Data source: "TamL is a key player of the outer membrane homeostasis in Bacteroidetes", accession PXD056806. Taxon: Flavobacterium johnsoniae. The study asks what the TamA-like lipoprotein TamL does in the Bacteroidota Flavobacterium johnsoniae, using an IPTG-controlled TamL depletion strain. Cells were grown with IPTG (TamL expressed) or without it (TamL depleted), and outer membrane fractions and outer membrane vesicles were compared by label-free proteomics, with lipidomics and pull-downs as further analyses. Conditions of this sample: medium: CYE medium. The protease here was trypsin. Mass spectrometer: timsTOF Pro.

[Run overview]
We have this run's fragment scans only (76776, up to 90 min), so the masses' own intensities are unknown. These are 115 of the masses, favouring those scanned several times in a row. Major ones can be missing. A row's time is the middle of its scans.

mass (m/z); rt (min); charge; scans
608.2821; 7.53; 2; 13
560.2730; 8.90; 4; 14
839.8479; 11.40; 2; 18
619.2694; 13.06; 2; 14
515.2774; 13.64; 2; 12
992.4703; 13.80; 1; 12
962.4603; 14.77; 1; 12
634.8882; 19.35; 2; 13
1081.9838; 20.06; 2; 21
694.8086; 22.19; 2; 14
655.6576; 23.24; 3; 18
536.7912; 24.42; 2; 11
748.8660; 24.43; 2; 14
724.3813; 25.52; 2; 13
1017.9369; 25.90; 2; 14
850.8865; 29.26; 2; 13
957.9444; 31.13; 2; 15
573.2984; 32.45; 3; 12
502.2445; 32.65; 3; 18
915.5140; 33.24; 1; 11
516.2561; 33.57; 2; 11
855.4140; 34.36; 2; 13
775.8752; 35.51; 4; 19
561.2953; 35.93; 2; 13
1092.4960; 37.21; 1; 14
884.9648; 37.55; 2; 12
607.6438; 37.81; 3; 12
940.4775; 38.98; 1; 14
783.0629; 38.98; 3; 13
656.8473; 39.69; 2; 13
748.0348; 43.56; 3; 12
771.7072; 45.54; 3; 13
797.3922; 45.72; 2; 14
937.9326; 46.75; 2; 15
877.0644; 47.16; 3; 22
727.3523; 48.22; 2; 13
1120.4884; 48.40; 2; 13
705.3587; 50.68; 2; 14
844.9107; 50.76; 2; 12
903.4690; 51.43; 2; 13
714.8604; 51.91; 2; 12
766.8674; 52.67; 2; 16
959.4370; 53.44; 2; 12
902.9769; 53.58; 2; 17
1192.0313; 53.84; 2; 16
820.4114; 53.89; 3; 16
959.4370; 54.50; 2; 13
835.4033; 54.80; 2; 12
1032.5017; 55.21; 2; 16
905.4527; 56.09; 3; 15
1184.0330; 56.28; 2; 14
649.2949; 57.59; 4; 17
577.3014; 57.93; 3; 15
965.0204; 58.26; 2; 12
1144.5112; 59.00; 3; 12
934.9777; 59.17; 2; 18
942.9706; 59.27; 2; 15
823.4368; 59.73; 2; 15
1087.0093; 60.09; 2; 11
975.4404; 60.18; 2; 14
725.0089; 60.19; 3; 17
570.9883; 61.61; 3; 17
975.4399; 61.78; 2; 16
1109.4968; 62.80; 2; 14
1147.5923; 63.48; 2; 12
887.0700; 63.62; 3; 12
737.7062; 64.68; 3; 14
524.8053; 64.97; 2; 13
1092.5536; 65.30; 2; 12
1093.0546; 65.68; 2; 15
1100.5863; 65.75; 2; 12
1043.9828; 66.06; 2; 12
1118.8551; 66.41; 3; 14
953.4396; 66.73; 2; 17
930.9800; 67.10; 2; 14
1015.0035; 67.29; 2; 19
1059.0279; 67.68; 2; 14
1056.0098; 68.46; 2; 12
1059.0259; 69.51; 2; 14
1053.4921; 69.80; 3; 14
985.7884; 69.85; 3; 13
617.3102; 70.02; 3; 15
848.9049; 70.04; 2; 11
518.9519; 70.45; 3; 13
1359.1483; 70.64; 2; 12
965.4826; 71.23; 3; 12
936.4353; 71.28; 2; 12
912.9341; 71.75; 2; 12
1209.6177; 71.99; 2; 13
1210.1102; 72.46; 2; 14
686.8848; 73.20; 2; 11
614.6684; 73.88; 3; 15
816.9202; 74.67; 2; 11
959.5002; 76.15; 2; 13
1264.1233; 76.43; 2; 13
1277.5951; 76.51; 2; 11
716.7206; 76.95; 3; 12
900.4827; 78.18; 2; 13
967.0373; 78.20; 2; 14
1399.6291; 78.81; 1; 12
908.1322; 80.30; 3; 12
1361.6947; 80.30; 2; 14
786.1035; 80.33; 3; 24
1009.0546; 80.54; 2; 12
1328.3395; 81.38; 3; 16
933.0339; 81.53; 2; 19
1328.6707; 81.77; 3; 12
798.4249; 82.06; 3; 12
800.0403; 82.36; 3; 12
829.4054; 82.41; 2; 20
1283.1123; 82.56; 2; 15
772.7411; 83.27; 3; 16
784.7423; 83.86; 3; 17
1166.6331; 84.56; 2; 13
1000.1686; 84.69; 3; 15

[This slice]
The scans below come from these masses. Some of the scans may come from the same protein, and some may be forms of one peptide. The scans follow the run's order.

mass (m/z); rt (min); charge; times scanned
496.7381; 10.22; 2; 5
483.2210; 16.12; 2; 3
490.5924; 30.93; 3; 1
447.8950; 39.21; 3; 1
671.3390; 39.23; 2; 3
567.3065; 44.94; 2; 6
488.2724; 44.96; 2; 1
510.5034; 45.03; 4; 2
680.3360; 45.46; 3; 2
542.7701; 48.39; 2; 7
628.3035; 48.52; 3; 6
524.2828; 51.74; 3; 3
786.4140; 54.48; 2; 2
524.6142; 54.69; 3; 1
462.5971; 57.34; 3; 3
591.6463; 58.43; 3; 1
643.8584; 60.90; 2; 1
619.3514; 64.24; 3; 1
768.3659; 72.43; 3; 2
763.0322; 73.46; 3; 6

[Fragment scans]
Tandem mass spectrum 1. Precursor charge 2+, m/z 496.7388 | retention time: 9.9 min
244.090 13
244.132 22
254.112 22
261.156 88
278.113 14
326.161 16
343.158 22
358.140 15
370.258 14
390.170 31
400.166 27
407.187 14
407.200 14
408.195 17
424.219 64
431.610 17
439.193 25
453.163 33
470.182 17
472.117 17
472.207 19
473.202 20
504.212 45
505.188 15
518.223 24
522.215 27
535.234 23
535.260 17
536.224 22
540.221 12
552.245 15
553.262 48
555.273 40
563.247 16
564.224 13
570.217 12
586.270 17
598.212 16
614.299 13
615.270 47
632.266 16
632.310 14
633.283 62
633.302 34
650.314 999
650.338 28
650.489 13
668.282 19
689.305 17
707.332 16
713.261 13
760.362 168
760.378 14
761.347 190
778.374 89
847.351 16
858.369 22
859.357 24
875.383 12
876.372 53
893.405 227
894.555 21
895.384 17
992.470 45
Possible identities:
* VDQPEYNK (99%)
From: OmpA-OmpF porin, OOP family (SAMN05444388_104169, A0A1M6V170)
Fragment assignments: 261.156 = y2, 424.219 = y3, 553.262 = y4, 650.314 = y5, 778.374 = y6, 893.405 = y7, 343.158 = b3, 244.132 = y2-17, 632.310 = y5-18, 633.283 = y5-17, 760.362 = y6-18, 761.347 = y6-17, 875.383 = y7-18, 876.372 = y7-17, 992.470 = p, 278.113 = int(YN), 504.212 = int(PEYN), 518.223 = int(QPEY)

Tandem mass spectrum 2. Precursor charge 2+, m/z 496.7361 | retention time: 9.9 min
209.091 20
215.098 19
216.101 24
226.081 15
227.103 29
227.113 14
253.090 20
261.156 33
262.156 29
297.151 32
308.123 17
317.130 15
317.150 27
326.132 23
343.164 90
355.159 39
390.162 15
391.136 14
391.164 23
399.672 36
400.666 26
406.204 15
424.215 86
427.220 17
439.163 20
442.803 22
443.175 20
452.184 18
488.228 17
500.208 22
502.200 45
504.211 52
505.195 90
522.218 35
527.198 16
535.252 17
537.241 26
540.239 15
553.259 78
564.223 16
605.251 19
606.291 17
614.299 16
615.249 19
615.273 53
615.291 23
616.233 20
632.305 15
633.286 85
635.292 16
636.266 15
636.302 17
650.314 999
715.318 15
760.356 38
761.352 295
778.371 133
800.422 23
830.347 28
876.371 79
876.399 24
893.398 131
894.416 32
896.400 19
The same precursor as scan 1 and at about the same time. The peaks in common include that scan's b3, y2, y3, y4, y5, y6 and y7.
Possible identities:
* VDQPEYNK (99%)
From: OmpA-OmpF porin, OOP family (SAMN05444388_104169, A0A1M6V170)
Fragment assignments: 261.156 = y2, 424.215 = y3, 553.259 = y4, 650.314 = y5, 778.371 = y6, 893.398 = y7, 215.098 = b2, 343.164 = b3, 535.252 = y4-18, 632.305 = y5-18, 633.286 = y5-17, 317.150 = y5-17^2, 760.356 = y6-18, 761.352 = y6-17, 876.371 = y7-17, 326.132 = b3-17, 488.228 = p-17^2, 209.091 = int(PE-18), 227.103 = int(PE), 355.159 = int(QPE), 390.162 = int(PEY), 504.211 = int(PEYN)

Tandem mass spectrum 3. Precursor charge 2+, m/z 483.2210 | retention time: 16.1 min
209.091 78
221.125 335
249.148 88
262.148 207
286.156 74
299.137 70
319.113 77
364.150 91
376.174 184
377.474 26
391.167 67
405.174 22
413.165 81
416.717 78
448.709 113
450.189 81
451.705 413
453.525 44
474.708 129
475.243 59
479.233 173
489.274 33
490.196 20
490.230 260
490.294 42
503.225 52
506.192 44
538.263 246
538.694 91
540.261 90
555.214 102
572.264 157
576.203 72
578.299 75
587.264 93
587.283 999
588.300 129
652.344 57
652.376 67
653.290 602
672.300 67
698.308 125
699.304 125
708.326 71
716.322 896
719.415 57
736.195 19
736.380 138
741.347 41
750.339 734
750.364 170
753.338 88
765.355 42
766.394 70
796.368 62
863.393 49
Possible identities:
* NTPDFESR (98%)
From: OmpA-OmpF porin, OOP family (SAMN05444388_104169, A0A1M6V170)
Fragment assignments: 262.148 = y2, 538.263 = y4, 653.290 = y5, 750.339 = y6, 474.708 = p-17^2, 364.150 = int(FES)

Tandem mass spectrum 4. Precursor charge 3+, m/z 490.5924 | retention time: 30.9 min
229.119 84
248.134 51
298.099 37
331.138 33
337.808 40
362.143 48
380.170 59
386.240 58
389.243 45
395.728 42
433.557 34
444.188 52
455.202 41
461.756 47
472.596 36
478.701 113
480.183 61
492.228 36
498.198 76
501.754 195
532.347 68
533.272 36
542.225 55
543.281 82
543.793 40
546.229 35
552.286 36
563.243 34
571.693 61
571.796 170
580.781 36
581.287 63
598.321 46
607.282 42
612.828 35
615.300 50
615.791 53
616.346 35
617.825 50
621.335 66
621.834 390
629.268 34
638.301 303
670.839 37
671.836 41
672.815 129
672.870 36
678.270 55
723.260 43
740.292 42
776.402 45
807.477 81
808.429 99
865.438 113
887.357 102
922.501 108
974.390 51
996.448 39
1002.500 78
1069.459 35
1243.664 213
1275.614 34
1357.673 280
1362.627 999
Possible identities:
* LDVGYDQFKEKK (90%)
From: OmpA-OmpF porin, OOP family (SAMN05444388_104169, A0A1M6V170)
Fragment assignments: 532.347 = y4, 807.477 = y6, 922.501 = y7, 461.756 = y7^2, 543.281 = y8^2, 571.796 = y9^2, 621.335 = y10^2, 229.119 = b2, 386.240 = y3-18, 395.728 = y6-17^2, 612.828 = y10-17^2

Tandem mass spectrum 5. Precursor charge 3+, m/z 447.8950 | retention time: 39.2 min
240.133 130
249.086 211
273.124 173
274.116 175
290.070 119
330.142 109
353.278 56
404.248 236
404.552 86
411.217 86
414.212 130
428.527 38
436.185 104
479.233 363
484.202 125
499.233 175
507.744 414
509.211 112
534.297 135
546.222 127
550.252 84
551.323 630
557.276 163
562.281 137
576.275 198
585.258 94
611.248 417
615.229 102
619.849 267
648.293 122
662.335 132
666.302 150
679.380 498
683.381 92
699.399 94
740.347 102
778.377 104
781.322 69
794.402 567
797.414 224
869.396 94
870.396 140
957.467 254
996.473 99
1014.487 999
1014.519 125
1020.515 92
Relative to scan 4, this peptide measures about 128.09 Da lighter. Moved by the same mass, divided by the ion's charge: that scan's y4 to 404.248 (y3 here), y6 to 679.380 (y5 here), y7 to 794.402 (y6 here), y8^2 to 479.233 (y7^2 here), y9^2 to 507.744 (y8^2 here).
Possible identities:
* LDVGYDQFKEK (99%)
From: OmpA-OmpF porin, OOP family (SAMN05444388_104169, A0A1M6V170)
Fragment assignments: 404.248 = y3, 551.323 = y4, 679.380 = y5, 794.402 = y6, 957.467 = y7, 479.233 = y7^2, 1014.487 = y8, 507.744 = y8^2, 557.276 = y9^2, 534.297 = y4-17, 996.473 = y8-18, 499.233 = y8-17^2

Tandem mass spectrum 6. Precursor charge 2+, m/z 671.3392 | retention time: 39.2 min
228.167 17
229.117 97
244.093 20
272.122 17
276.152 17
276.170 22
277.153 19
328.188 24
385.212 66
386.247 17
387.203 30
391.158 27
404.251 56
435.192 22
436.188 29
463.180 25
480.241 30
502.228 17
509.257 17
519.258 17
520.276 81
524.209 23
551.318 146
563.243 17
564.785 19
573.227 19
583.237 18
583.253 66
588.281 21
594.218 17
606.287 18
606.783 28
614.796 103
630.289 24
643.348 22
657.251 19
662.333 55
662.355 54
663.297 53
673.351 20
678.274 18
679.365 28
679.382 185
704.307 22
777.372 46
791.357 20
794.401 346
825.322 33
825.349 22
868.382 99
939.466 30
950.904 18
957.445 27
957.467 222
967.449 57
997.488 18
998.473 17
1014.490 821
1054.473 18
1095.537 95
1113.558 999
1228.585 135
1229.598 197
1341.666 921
The same neutral mass as scan 5, in a different charge state and at about the same time. Recurring here: that scan's y3, y4, y5, y6, y7 and y8.
Possible identities:
* LDVGYDQFKEK (99%)
From: OmpA-OmpF porin, OOP family (SAMN05444388_104169, A0A1M6V170)
Fragment assignments: 276.152 = y2, 404.251 = y3, 551.318 = y4, 679.382 = y5, 794.401 = y6, 957.467 = y7, 1014.490 = y8, 1113.558 = y9, 1228.585 = y10, 614.796 = y10^2, 229.117 = b2, 328.188 = b3, 385.212 = b4, 663.297 = b6, 791.357 = b7, 662.355 = y5-17, 777.372 = y6-17, 939.466 = y7-18, 1095.537 = y9-18, 606.287 = y10-17^2, 662.333 = p-18^2, 1341.666 = p, 244.093 = int(DQ), 272.122 = int(DVG), 276.170 = int(FK), 519.258 = int(DQFK), 1229.598 = y10+i

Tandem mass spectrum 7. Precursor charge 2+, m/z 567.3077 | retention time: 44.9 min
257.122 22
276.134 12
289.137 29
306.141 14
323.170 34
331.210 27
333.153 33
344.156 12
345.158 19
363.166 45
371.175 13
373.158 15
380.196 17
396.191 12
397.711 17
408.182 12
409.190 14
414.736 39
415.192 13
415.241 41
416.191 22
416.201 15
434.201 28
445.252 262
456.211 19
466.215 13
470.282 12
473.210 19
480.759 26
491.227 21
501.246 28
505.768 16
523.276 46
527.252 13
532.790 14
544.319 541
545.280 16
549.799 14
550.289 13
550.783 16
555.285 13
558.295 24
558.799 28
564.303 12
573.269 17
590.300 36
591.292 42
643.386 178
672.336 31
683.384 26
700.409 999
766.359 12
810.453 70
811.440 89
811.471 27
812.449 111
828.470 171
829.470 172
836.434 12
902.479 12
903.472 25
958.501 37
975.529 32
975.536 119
Possible identities:
* ASFQGVVNVGR (99%)
From: OmpA-OmpF porin, OOP family (SAMN05444388_104169, A0A1M6V170)
Fragment assignments: 331.210 = y3, 445.252 = y4, 544.319 = y5, 643.386 = y6, 700.409 = y7, 828.470 = y8, 414.736 = y8^2, 975.536 = y9, 306.141 = b3, 434.201 = b4, 491.227 = b5, 590.300 = b6, 902.479 = b9, 683.384 = y7-17, 811.440 = y8-17, 958.501 = y9-17, 523.276 = y10-17^2, 416.191 = b4-18, 473.210 = b5-18, 573.269 = b6-17, 672.336 = b7-17, 558.295 = p-18^2, 558.799 = p-17^2, 276.134 = int(FQ), 333.153 = int(FQG), 345.158 = int(SFQ-18), 363.166 = int(SFQ), 415.241 = y8^2+i, 829.470 = y8+i

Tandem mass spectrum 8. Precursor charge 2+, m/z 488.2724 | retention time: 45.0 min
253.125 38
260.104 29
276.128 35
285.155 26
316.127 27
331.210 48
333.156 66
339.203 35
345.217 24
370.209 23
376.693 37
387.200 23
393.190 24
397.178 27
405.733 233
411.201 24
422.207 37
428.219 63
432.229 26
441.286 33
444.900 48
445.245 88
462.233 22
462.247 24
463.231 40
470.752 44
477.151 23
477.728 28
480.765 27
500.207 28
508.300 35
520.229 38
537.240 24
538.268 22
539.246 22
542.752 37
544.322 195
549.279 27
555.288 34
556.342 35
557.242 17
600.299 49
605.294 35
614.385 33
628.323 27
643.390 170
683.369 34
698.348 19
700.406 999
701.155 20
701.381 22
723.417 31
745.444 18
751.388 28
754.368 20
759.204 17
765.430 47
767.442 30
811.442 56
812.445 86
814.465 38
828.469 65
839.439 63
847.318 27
Relative to scan 7, the neutral mass is about 158.07 Da lighter. Shared peaks include that scan's y3, y5, y6, y7 and y8. Moved by the same mass: that scan's b5 to 333.156 (b3 here), b6 to 432.229 (b4 here).
Possible identities:
* FQGVVNVGR (99%)
From: OmpA-OmpF porin, OOP family (SAMN05444388_104169, A0A1M6V170)
Fragment assignments: 331.210 = y3, 544.322 = y5, 643.390 = y6, 700.406 = y7, 828.469 = y8, 333.156 = b3, 432.229 = b4, 811.442 = y8-17, 316.127 = b3-17, 285.155 = int(QGV), 370.209 = int(GVVN)

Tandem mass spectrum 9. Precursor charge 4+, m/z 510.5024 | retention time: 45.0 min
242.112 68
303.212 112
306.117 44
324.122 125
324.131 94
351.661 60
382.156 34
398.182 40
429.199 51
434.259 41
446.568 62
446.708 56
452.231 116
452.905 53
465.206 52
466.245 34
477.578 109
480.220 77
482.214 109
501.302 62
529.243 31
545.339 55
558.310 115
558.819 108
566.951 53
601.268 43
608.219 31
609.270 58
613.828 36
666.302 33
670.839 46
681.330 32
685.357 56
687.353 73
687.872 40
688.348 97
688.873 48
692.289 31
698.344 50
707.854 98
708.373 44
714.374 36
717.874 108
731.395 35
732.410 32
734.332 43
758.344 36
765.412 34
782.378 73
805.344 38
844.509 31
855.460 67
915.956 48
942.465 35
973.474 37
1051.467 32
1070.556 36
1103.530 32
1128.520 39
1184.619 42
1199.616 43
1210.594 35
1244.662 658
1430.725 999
Possible identities:
* HADWVGEEDRIGELEKR (99%)
From: OmpA-OmpF porin, OOP family (SAMN05444388_104169, A0A1M6V170)
Fragment assignments: 303.212 = y2, 545.339 = y4, 731.395 = y6, 558.310 = y9^2, 1244.662 = y10, 687.353 = y11^2, 1430.725 = y12, 477.578 = y12^3, 765.412 = y13^2, 915.956 = y15^2, 324.131 = b3, 609.270 = b5, 666.302 = b6, 398.182 = b7^2, 714.374 = y6-17, 613.828 = y10-18^2, 942.465 = y16-18^2, 306.117 = b3-18, 429.199 = int(GELE)

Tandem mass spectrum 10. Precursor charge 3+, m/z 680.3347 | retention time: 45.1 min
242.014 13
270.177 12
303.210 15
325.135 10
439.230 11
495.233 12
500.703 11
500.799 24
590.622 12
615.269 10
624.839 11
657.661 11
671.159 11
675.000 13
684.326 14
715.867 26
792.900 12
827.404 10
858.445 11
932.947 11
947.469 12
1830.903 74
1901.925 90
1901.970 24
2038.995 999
Possible identities:
* HADWVGEEDRIGELEKR (90%)
From: OmpA-OmpF porin, OOP family (SAMN05444388_104169, A0A1M6V170)
Fragment assignments: 303.210 = y2, 500.799 = y8^2, 715.867 = y12^2, 858.445 = y14^2, 1830.903 = y15, 1901.925 = y16, 932.947 = b16^2, 2038.995 = p

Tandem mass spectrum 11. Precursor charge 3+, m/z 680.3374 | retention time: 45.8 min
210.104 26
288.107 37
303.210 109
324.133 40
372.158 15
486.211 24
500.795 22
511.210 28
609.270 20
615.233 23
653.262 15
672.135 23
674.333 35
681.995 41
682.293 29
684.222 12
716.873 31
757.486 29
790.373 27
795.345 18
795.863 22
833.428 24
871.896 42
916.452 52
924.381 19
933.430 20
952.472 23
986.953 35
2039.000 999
Same neutral mass as scan 9, in a different charge state. Shared peaks include that scan's b3, b5 and y2.
Possible identities:
* HADWVGEEDRIGELEKR (90%)
From: OmpA-OmpF porin, OOP family (SAMN05444388_104169, A0A1M6V170)
Fragment assignments: 303.210 = y2, 500.795 = y8^2, 324.133 = b3, 609.270 = b5, 795.345 = b7, 924.381 = b8, 511.210 = b9-18^2, 795.863 = b14-17^2, 674.333 = p-18^3

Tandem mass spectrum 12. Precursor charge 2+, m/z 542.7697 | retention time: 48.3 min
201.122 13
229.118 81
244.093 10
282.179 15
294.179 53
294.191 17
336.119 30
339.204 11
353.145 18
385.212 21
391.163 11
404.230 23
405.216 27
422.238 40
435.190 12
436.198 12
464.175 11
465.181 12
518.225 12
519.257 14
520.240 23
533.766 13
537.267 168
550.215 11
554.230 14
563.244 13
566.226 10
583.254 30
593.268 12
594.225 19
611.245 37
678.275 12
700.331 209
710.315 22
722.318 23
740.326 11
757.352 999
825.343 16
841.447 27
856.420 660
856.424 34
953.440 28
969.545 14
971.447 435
Relative to scan 5, the neutral mass is about 257.14 Da lighter. Shifted by that mass: scan 5's y4 to 294.179 (y2 here), y5 to 422.238 (y3 here), y6 to 537.267 (y4 here), y7 to 700.331 (y5 here), y8 to 757.352 (y6 here).
Possible identities:
* LDVGYDQFK (99%)
From: OmpA-OmpF porin, OOP family (SAMN05444388_104169, A0A1M6V170)
Fragment assignments: 294.179 = y2, 422.238 = y3, 537.267 = y4, 700.331 = y5, 757.352 = y6, 856.420 = y7, 971.447 = y8, 229.118 = b2, 385.212 = b4, 404.230 = y3-18, 405.216 = y3-17, 519.257 = y4-18, 520.240 = y4-17, 740.326 = y6-17, 953.440 = y8-18, 201.122 = a2, 533.766 = p-18^2, 244.093 = int(DQ), 336.119 = int(GYD), 391.163 = int(DQF), 435.190 = int(DVGY), 464.175 = int(GYDQ)

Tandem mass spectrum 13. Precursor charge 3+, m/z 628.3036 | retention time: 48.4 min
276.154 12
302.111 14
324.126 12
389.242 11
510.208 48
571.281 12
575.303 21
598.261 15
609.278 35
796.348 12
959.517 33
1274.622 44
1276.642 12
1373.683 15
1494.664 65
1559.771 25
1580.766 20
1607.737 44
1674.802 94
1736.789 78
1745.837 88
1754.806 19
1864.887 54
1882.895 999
Against scan 9, the neutral mass is about 156.09 Da lighter. The peaks in common include scan 9's b3 and b5. Shifted by that mass: scan 9's b6 to 510.208 (b4 here), y4 to 389.242 (y3 here), y6 to 575.303 (y5 here), y12 to 1274.622 (y11 here).
Possible identities:
* HADWVGEEDRIGELEK (99%)
From: OmpA-OmpF porin, OOP family (SAMN05444388_104169, A0A1M6V170)
Fragment assignments: 276.154 = y2, 389.242 = y3, 575.303 = y5, 959.517 = y8, 1274.622 = y11, 1373.683 = y12, 1559.771 = y13, 1674.802 = y14, 1745.837 = y15, 324.126 = b3, 510.208 = b4, 609.278 = b5, 598.261 = b10^2, 1494.664 = b13, 1607.737 = b14, 1736.789 = b15, 1882.895 = p

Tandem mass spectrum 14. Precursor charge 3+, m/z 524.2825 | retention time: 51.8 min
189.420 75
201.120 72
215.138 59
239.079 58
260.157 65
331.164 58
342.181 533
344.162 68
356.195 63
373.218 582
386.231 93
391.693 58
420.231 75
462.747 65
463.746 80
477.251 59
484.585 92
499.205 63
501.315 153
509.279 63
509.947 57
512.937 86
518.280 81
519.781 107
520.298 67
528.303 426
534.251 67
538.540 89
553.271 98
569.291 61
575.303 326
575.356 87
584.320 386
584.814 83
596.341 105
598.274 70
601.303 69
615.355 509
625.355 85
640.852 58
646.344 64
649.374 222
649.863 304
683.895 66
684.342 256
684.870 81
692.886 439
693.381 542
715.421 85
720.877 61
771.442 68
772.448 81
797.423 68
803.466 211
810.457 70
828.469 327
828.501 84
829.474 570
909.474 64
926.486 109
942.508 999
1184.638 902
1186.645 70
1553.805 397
Possible identities:
* WSIELNGGVNKPTR (99%)
From: OmpA-OmpF porin, OOP family (SAMN05444388_104169, A0A1M6V170)
Fragment assignments: 373.218 = y3, 501.315 = y4, 615.355 = y5, 771.442 = y7, 386.231 = y7^2, 828.469 = y8, 942.508 = y9, 528.303 = y10^2, 1184.638 = y11, 649.374 = y12^2, 692.886 = y13^2, 356.195 = y3-17, 810.457 = y8-18, 462.747 = y9-18^2, 519.781 = y10-17^2, 584.320 = y11-17^2, 640.852 = y12-17^2, 518.280 = p-18^3, 693.381 = y13^2+i

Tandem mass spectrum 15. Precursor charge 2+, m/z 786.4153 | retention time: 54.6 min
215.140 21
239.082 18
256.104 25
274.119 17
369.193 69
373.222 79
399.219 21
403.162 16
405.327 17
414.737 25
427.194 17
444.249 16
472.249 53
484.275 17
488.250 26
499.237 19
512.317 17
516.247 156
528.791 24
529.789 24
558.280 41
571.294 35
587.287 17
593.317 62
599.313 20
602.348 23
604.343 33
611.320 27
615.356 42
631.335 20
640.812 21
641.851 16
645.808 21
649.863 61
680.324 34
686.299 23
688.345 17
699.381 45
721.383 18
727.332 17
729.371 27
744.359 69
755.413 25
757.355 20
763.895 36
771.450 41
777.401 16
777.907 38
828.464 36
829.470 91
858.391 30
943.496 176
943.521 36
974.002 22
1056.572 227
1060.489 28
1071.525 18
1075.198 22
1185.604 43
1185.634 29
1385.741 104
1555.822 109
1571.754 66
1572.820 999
Relative to scan 14, this peptide measures about 0.99 Da heavier. The peaks in common include that scan's y3, y5, y7 and y8. Shifted by that mass, divided by the ion's charge: scan 14's y9 to 943.496, y10^2 to 528.791, y11 to 1185.634, y12^2 to 649.863.
Possible identities:
* WSIELN[+0.9840]GGVNKPTR (99%)
From: OmpA-OmpF porin, OOP family (SAMN05444388_104169, A0A1M6V170)
Fragment assignments: 373.222 = y3, 615.356 = y5, 771.450 = y7, 828.464 = y8, 414.737 = y8^2, 943.496 = y9, 472.249 = y9^2, 1056.572 = y10, 528.791 = y10^2, 1185.634 = y11, 593.317 = y11^2, 649.863 = y12^2, 1385.741 = y13, 274.119 = b2, 516.247 = b4, 744.359 = b6, 858.391 = b8, 1071.525 = b10, 256.104 = b2-18, 369.193 = b3-18, 611.320 = b5-18, 727.332 = b6-17, 488.250 = a4, 777.401 = p-18^2, 777.907 = p-17^2

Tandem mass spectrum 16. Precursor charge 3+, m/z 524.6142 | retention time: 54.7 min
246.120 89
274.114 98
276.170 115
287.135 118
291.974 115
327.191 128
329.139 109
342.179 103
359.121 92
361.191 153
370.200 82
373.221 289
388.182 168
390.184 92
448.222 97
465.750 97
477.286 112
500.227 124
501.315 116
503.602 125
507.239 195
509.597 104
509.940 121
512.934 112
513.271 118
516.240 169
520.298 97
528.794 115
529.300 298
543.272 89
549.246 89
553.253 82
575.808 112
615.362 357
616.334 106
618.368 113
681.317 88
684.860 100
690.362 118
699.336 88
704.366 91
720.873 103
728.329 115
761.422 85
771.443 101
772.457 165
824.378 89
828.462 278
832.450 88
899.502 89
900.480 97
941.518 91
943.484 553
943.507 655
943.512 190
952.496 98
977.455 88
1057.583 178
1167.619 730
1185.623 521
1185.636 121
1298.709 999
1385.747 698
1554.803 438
The same neutral mass as scan 15, at another charge and at about the same time. Shared peaks include scan 15's y3, y5, y7, y8, y9, y10^2, y11 and y13.
Possible identities:
* WSIELN[+0.9840]GGVNKPTR (99%)
From: OmpA-OmpF porin, OOP family (SAMN05444388_104169, A0A1M6V170)
Fragment assignments: 276.170 = y2, 373.221 = y3, 501.315 = y4, 615.362 = y5, 771.443 = y7, 828.462 = y8, 943.507 = y9, 528.794 = y10^2, 1185.623 = y11, 1298.709 = y12, 1385.747 = y13, 274.114 = b2, 516.240 = b4, 1167.619 = y11-18, 684.860 = y13-17^2, 690.362 = b13-18^2, 246.120 = a2

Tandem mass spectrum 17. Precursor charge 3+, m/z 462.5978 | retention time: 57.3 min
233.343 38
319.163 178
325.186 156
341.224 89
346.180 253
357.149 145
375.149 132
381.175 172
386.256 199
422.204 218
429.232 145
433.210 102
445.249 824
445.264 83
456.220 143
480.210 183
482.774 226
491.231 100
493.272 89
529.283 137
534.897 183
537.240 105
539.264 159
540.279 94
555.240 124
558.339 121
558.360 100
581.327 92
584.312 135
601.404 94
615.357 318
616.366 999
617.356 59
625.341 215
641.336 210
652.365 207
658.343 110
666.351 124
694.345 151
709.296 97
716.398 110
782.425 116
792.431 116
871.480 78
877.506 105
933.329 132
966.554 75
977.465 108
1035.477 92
Possible identities:
* VALTGDLTGIVNGR (90%)
From: OmpA-OmpF porin, OOP family (SAMN05444388_104169, A0A1M6V170)
Fragment assignments: 346.180 = y3, 445.249 = y4, 558.339 = y5, 615.357 = y6, 716.398 = y7, 652.365 = b7-18

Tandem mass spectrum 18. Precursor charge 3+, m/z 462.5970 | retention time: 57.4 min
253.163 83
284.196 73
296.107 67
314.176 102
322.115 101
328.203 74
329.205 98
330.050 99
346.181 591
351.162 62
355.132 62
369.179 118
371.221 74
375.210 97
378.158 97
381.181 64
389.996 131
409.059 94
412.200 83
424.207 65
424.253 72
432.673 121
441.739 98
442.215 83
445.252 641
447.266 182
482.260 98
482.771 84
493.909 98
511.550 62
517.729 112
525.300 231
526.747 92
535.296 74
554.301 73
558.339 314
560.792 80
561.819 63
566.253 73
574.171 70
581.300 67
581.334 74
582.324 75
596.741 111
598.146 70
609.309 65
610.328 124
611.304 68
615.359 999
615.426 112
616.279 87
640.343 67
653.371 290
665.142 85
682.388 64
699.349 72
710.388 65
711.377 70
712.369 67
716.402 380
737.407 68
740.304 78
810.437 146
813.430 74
Same precursor as scan 17 and at about the same time. Recurring here: that scan's y3, y4, y5, y6 and y7.
Possible identities:
* VALTGDLTGIVNGR (90%)
From: OmpA-OmpF porin, OOP family (SAMN05444388_104169, A0A1M6V170)
Fragment assignments: 346.181 = y3, 445.252 = y4, 558.339 = y5, 615.359 = y6, 716.402 = y7, 284.196 = b3, 424.253 = b5-18, 810.437 = b9-18

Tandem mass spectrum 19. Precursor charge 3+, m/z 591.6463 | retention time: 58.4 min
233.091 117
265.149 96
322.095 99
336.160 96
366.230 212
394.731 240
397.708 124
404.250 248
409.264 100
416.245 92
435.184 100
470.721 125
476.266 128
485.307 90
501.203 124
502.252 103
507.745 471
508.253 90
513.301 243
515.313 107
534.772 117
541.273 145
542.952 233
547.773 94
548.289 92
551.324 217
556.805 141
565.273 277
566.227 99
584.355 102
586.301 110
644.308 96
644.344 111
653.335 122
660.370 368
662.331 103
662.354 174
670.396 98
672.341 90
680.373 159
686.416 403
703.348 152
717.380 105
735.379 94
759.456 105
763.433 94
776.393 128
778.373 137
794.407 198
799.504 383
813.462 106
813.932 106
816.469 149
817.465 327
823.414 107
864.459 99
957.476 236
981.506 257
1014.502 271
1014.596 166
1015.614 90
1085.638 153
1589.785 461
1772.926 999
Against scan 6, this peptide measures about 431.25 Da heavier. Shared peaks include scan 6's y3, y4, y6, y7 and y8. Moved by the same mass: that scan's b2 to 660.370 (b6 here), b4 to 816.469 (b8 here).
Possible identities:
* FGVKLDVGYDQFKEK (99%)
From: OmpA-OmpF porin, OOP family (SAMN05444388_104169, A0A1M6V170)
Fragment assignments: 404.250 = y3, 551.324 = y4, 794.407 = y6, 397.708 = y6^2, 957.476 = y7, 1014.502 = y8, 507.745 = y8^2, 735.379 = y12^2, 660.370 = b6, 816.469 = b8, 547.773 = b10^2, 662.354 = y5-17, 776.393 = y6-18, 470.721 = y7-17^2, 662.331 = y11-18^2, 1772.926 = p

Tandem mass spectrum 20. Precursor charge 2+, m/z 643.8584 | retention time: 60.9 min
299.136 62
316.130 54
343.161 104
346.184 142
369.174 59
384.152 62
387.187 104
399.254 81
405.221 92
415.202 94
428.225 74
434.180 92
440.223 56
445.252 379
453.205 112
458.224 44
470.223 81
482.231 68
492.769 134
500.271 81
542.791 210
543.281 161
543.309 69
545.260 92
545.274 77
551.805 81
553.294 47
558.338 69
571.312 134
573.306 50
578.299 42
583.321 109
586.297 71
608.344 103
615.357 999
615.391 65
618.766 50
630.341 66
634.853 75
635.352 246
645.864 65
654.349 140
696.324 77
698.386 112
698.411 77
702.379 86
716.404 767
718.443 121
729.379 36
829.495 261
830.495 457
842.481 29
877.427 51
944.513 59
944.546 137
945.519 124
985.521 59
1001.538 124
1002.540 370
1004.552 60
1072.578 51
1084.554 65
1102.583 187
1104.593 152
Compared with scan 18, the neutral mass is about 99.07 Da lighter. Shared peaks include that scan's y3, y4, y5, y6 and y7.
Possible identities:
* ALTGDLTGIVNGR (99%)
From: OmpA-OmpF porin, OOP family (SAMN05444388_104169, A0A1M6V170)
Fragment assignments: 346.184 = y3, 445.252 = y4, 558.338 = y5, 615.357 = y6, 716.404 = y7, 829.495 = y8, 944.513 = y9, 1001.538 = y10, 1102.583 = y11, 551.805 = y11^2, 608.344 = y12^2, 458.224 = b5, 571.312 = b6, 729.379 = b8, 428.225 = y4-17, 698.386 = y7-18, 542.791 = y11-18^2, 543.281 = y11-17^2, 440.223 = b5-18, 553.294 = b6-18, 654.349 = b7-18, 634.853 = p-18^2, 635.352 = p-17^2, 387.187 = int(LTGD)

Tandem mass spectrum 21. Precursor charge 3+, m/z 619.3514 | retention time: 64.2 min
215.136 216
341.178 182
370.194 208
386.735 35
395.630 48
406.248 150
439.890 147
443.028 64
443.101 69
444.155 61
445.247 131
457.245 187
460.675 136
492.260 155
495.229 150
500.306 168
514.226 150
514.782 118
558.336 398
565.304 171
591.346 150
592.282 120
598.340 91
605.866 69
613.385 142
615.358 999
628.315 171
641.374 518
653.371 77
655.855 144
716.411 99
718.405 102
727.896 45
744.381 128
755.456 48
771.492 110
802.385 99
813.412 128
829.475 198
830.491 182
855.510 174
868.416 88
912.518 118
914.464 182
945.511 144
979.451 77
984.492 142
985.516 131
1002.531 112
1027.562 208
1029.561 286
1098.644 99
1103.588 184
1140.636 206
Compared with scan 17, the neutral mass is about 470.26 Da heavier. The peaks in common include that scan's y4, y5, y6 and y7.
Possible identities:
* LSNRVALTGDLTGIVNGR (90%)
From: OmpA-OmpF porin, OOP family (SAMN05444388_104169, A0A1M6V170)
Fragment assignments: 445.247 = y4, 558.336 = y5, 615.358 = y6, 716.411 = y7, 829.475 = y8, 641.374 = b6, 855.510 = b8, 912.518 = b9, 1027.562 = b10, 1140.636 = b11, 598.340 = y6-17, 406.248 = y8-18^2, 984.492 = y10-17, 492.260 = y10-18^2

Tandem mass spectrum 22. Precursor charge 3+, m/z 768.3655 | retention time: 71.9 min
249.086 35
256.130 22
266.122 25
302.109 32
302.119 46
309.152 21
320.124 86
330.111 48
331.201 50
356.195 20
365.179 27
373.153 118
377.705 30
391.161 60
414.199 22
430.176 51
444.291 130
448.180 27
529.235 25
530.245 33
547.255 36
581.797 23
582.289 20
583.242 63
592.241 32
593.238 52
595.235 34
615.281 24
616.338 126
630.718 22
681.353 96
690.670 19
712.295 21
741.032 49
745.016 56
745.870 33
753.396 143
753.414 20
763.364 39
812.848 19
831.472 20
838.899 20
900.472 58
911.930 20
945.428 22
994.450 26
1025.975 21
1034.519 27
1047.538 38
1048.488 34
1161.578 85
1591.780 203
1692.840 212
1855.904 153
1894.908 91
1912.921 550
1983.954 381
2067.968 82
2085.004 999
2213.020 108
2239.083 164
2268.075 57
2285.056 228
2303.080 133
Possible identities:
* AM[+15.9949]TAGYTTESLNFFHGDLGVR (99%)
From: OmpA-OmpF porin, OOP family (SAMN05444388_104169, A0A1M6V170)
Fragment assignments: 444.291 = y4, 616.338 = y6, 753.396 = y7, 900.472 = y8, 1047.538 = y9, 1161.578 = y10, 681.353 = y12^2, 745.870 = y13^2, 1591.780 = y14, 1692.840 = y15, 1855.904 = y16, 1912.921 = y17, 1983.954 = y18, 2085.004 = y19, 320.124 = b3, 391.161 = b4, 448.180 = b5, 712.295 = b7, 1894.908 = y17-18, 2067.968 = y19-17, 256.130 = b3-64, 302.119 = b3-18, 373.153 = b4-18, 430.176 = b5-18, 593.238 = b6-18, 2303.080 = p

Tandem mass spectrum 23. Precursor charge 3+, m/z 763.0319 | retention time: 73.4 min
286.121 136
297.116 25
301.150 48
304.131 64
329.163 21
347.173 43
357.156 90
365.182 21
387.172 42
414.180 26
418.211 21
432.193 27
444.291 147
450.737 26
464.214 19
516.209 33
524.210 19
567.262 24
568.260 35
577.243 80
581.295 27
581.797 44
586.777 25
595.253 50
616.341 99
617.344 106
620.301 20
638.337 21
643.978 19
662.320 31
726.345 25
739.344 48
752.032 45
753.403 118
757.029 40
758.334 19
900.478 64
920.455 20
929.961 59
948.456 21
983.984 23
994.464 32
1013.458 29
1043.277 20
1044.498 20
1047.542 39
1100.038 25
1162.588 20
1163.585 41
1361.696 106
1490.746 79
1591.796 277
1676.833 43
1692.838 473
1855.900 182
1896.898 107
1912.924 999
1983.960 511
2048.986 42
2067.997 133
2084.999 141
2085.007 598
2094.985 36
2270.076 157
Compared with scan 22, this peptide measures about 16.00 Da lighter. The peaks in common include scan 22's y8, y9, y14, y15, y16, y17, y18 and y19. Shifted by that mass: scan 22's b3 to 304.131.
Possible identities:
* AMTAGYTTESLNFFHGDLGVR (99%)
From: OmpA-OmpF porin, OOP family (SAMN05444388_104169, A0A1M6V170)
Fragment assignments: 444.291 = y4, 616.341 = y6, 753.403 = y7, 900.478 = y8, 450.737 = y8^2, 1047.542 = y9, 581.295 = y10^2, 1361.696 = y12, 1490.746 = y13, 1591.796 = y14, 1692.838 = y15, 1855.900 = y16, 1912.924 = y17, 1983.960 = y18, 2085.007 = y19, 304.131 = b3, 432.193 = b5, 595.253 = b6, 948.456 = y17-17^2, 983.984 = y18-17^2, 2067.997 = y19-17, 286.121 = b3-18, 357.156 = b4-18, 414.180 = b5-18, 577.243 = b6-18, 2094.985 = b20-18, 567.262 = a6, 757.029 = p-18^3

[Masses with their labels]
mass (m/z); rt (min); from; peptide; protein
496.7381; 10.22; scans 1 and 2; VDQPEYNK; OmpA-OmpF porin, OOP family (A0A1M6V170)
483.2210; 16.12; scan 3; NTPDFESR; OmpA-OmpF porin, OOP family (A0A1M6V170)
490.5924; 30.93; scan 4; LDVGYDQFKEKK; OmpA-OmpF porin, OOP family (A0A1M6V170)
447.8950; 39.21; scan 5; LDVGYDQFKEK; OmpA-OmpF porin, OOP family (A0A1M6V170)
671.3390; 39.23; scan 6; LDVGYDQFKEK; OmpA-OmpF porin, OOP family (A0A1M6V170)
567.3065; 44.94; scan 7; ASFQGVVNVGR; OmpA-OmpF porin, OOP family (A0A1M6V170)
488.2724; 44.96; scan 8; FQGVVNVGR; OmpA-OmpF porin, OOP family (A0A1M6V170)
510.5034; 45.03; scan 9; HADWVGEEDRIGELEKR; OmpA-OmpF porin, OOP family (A0A1M6V170)
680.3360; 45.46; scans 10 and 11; HADWVGEEDRIGELEKR; OmpA-OmpF porin, OOP family (A0A1M6V170)
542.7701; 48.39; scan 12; LDVGYDQFK; OmpA-OmpF porin, OOP family (A0A1M6V170)
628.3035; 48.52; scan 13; HADWVGEEDRIGELEK; OmpA-OmpF porin, OOP family (A0A1M6V170)
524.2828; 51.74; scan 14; WSIELNGGVNKPTR; OmpA-OmpF porin, OOP family (A0A1M6V170)
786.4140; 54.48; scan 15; WSIELN[+0.9840]GGVNKPTR; OmpA-OmpF porin, OOP family (A0A1M6V170)
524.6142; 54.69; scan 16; WSIELN[+0.9840]GGVNKPTR; OmpA-OmpF porin, OOP family (A0A1M6V170)
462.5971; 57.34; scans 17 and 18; VALTGDLTGIVNGR; OmpA-OmpF porin, OOP family (A0A1M6V170)
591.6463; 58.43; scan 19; FGVKLDVGYDQFKEK; OmpA-OmpF porin, OOP family (A0A1M6V170)
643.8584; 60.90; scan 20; ALTGDLTGIVNGR; OmpA-OmpF porin, OOP family (A0A1M6V170)
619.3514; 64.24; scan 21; LSNRVALTGDLTGIVNGR; OmpA-OmpF porin, OOP family (A0A1M6V170)
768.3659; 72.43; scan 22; AM[+15.9949]TAGYTTESLNFFHGDLGVR; OmpA-OmpF porin, OOP family (A0A1M6V170)
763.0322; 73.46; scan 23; AMTAGYTTESLNFFHGDLGVR; OmpA-OmpF porin, OOP family (A0A1M6V170)

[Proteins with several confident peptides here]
- Scans 1, 2, 3, 4, 5, 6, 7, 8, 9, 10, 11, 12, 13, 14, 15, 16, 17, 18, 19, 20, 21, 22 and 23: 15 peptides of OmpA-OmpF porin, OOP family (SAMN05444388_104169, A0A1M6V170). These scans cover residues 31-73, 80-103, 107-117, 166-183 and 220-236 of its 420 residues.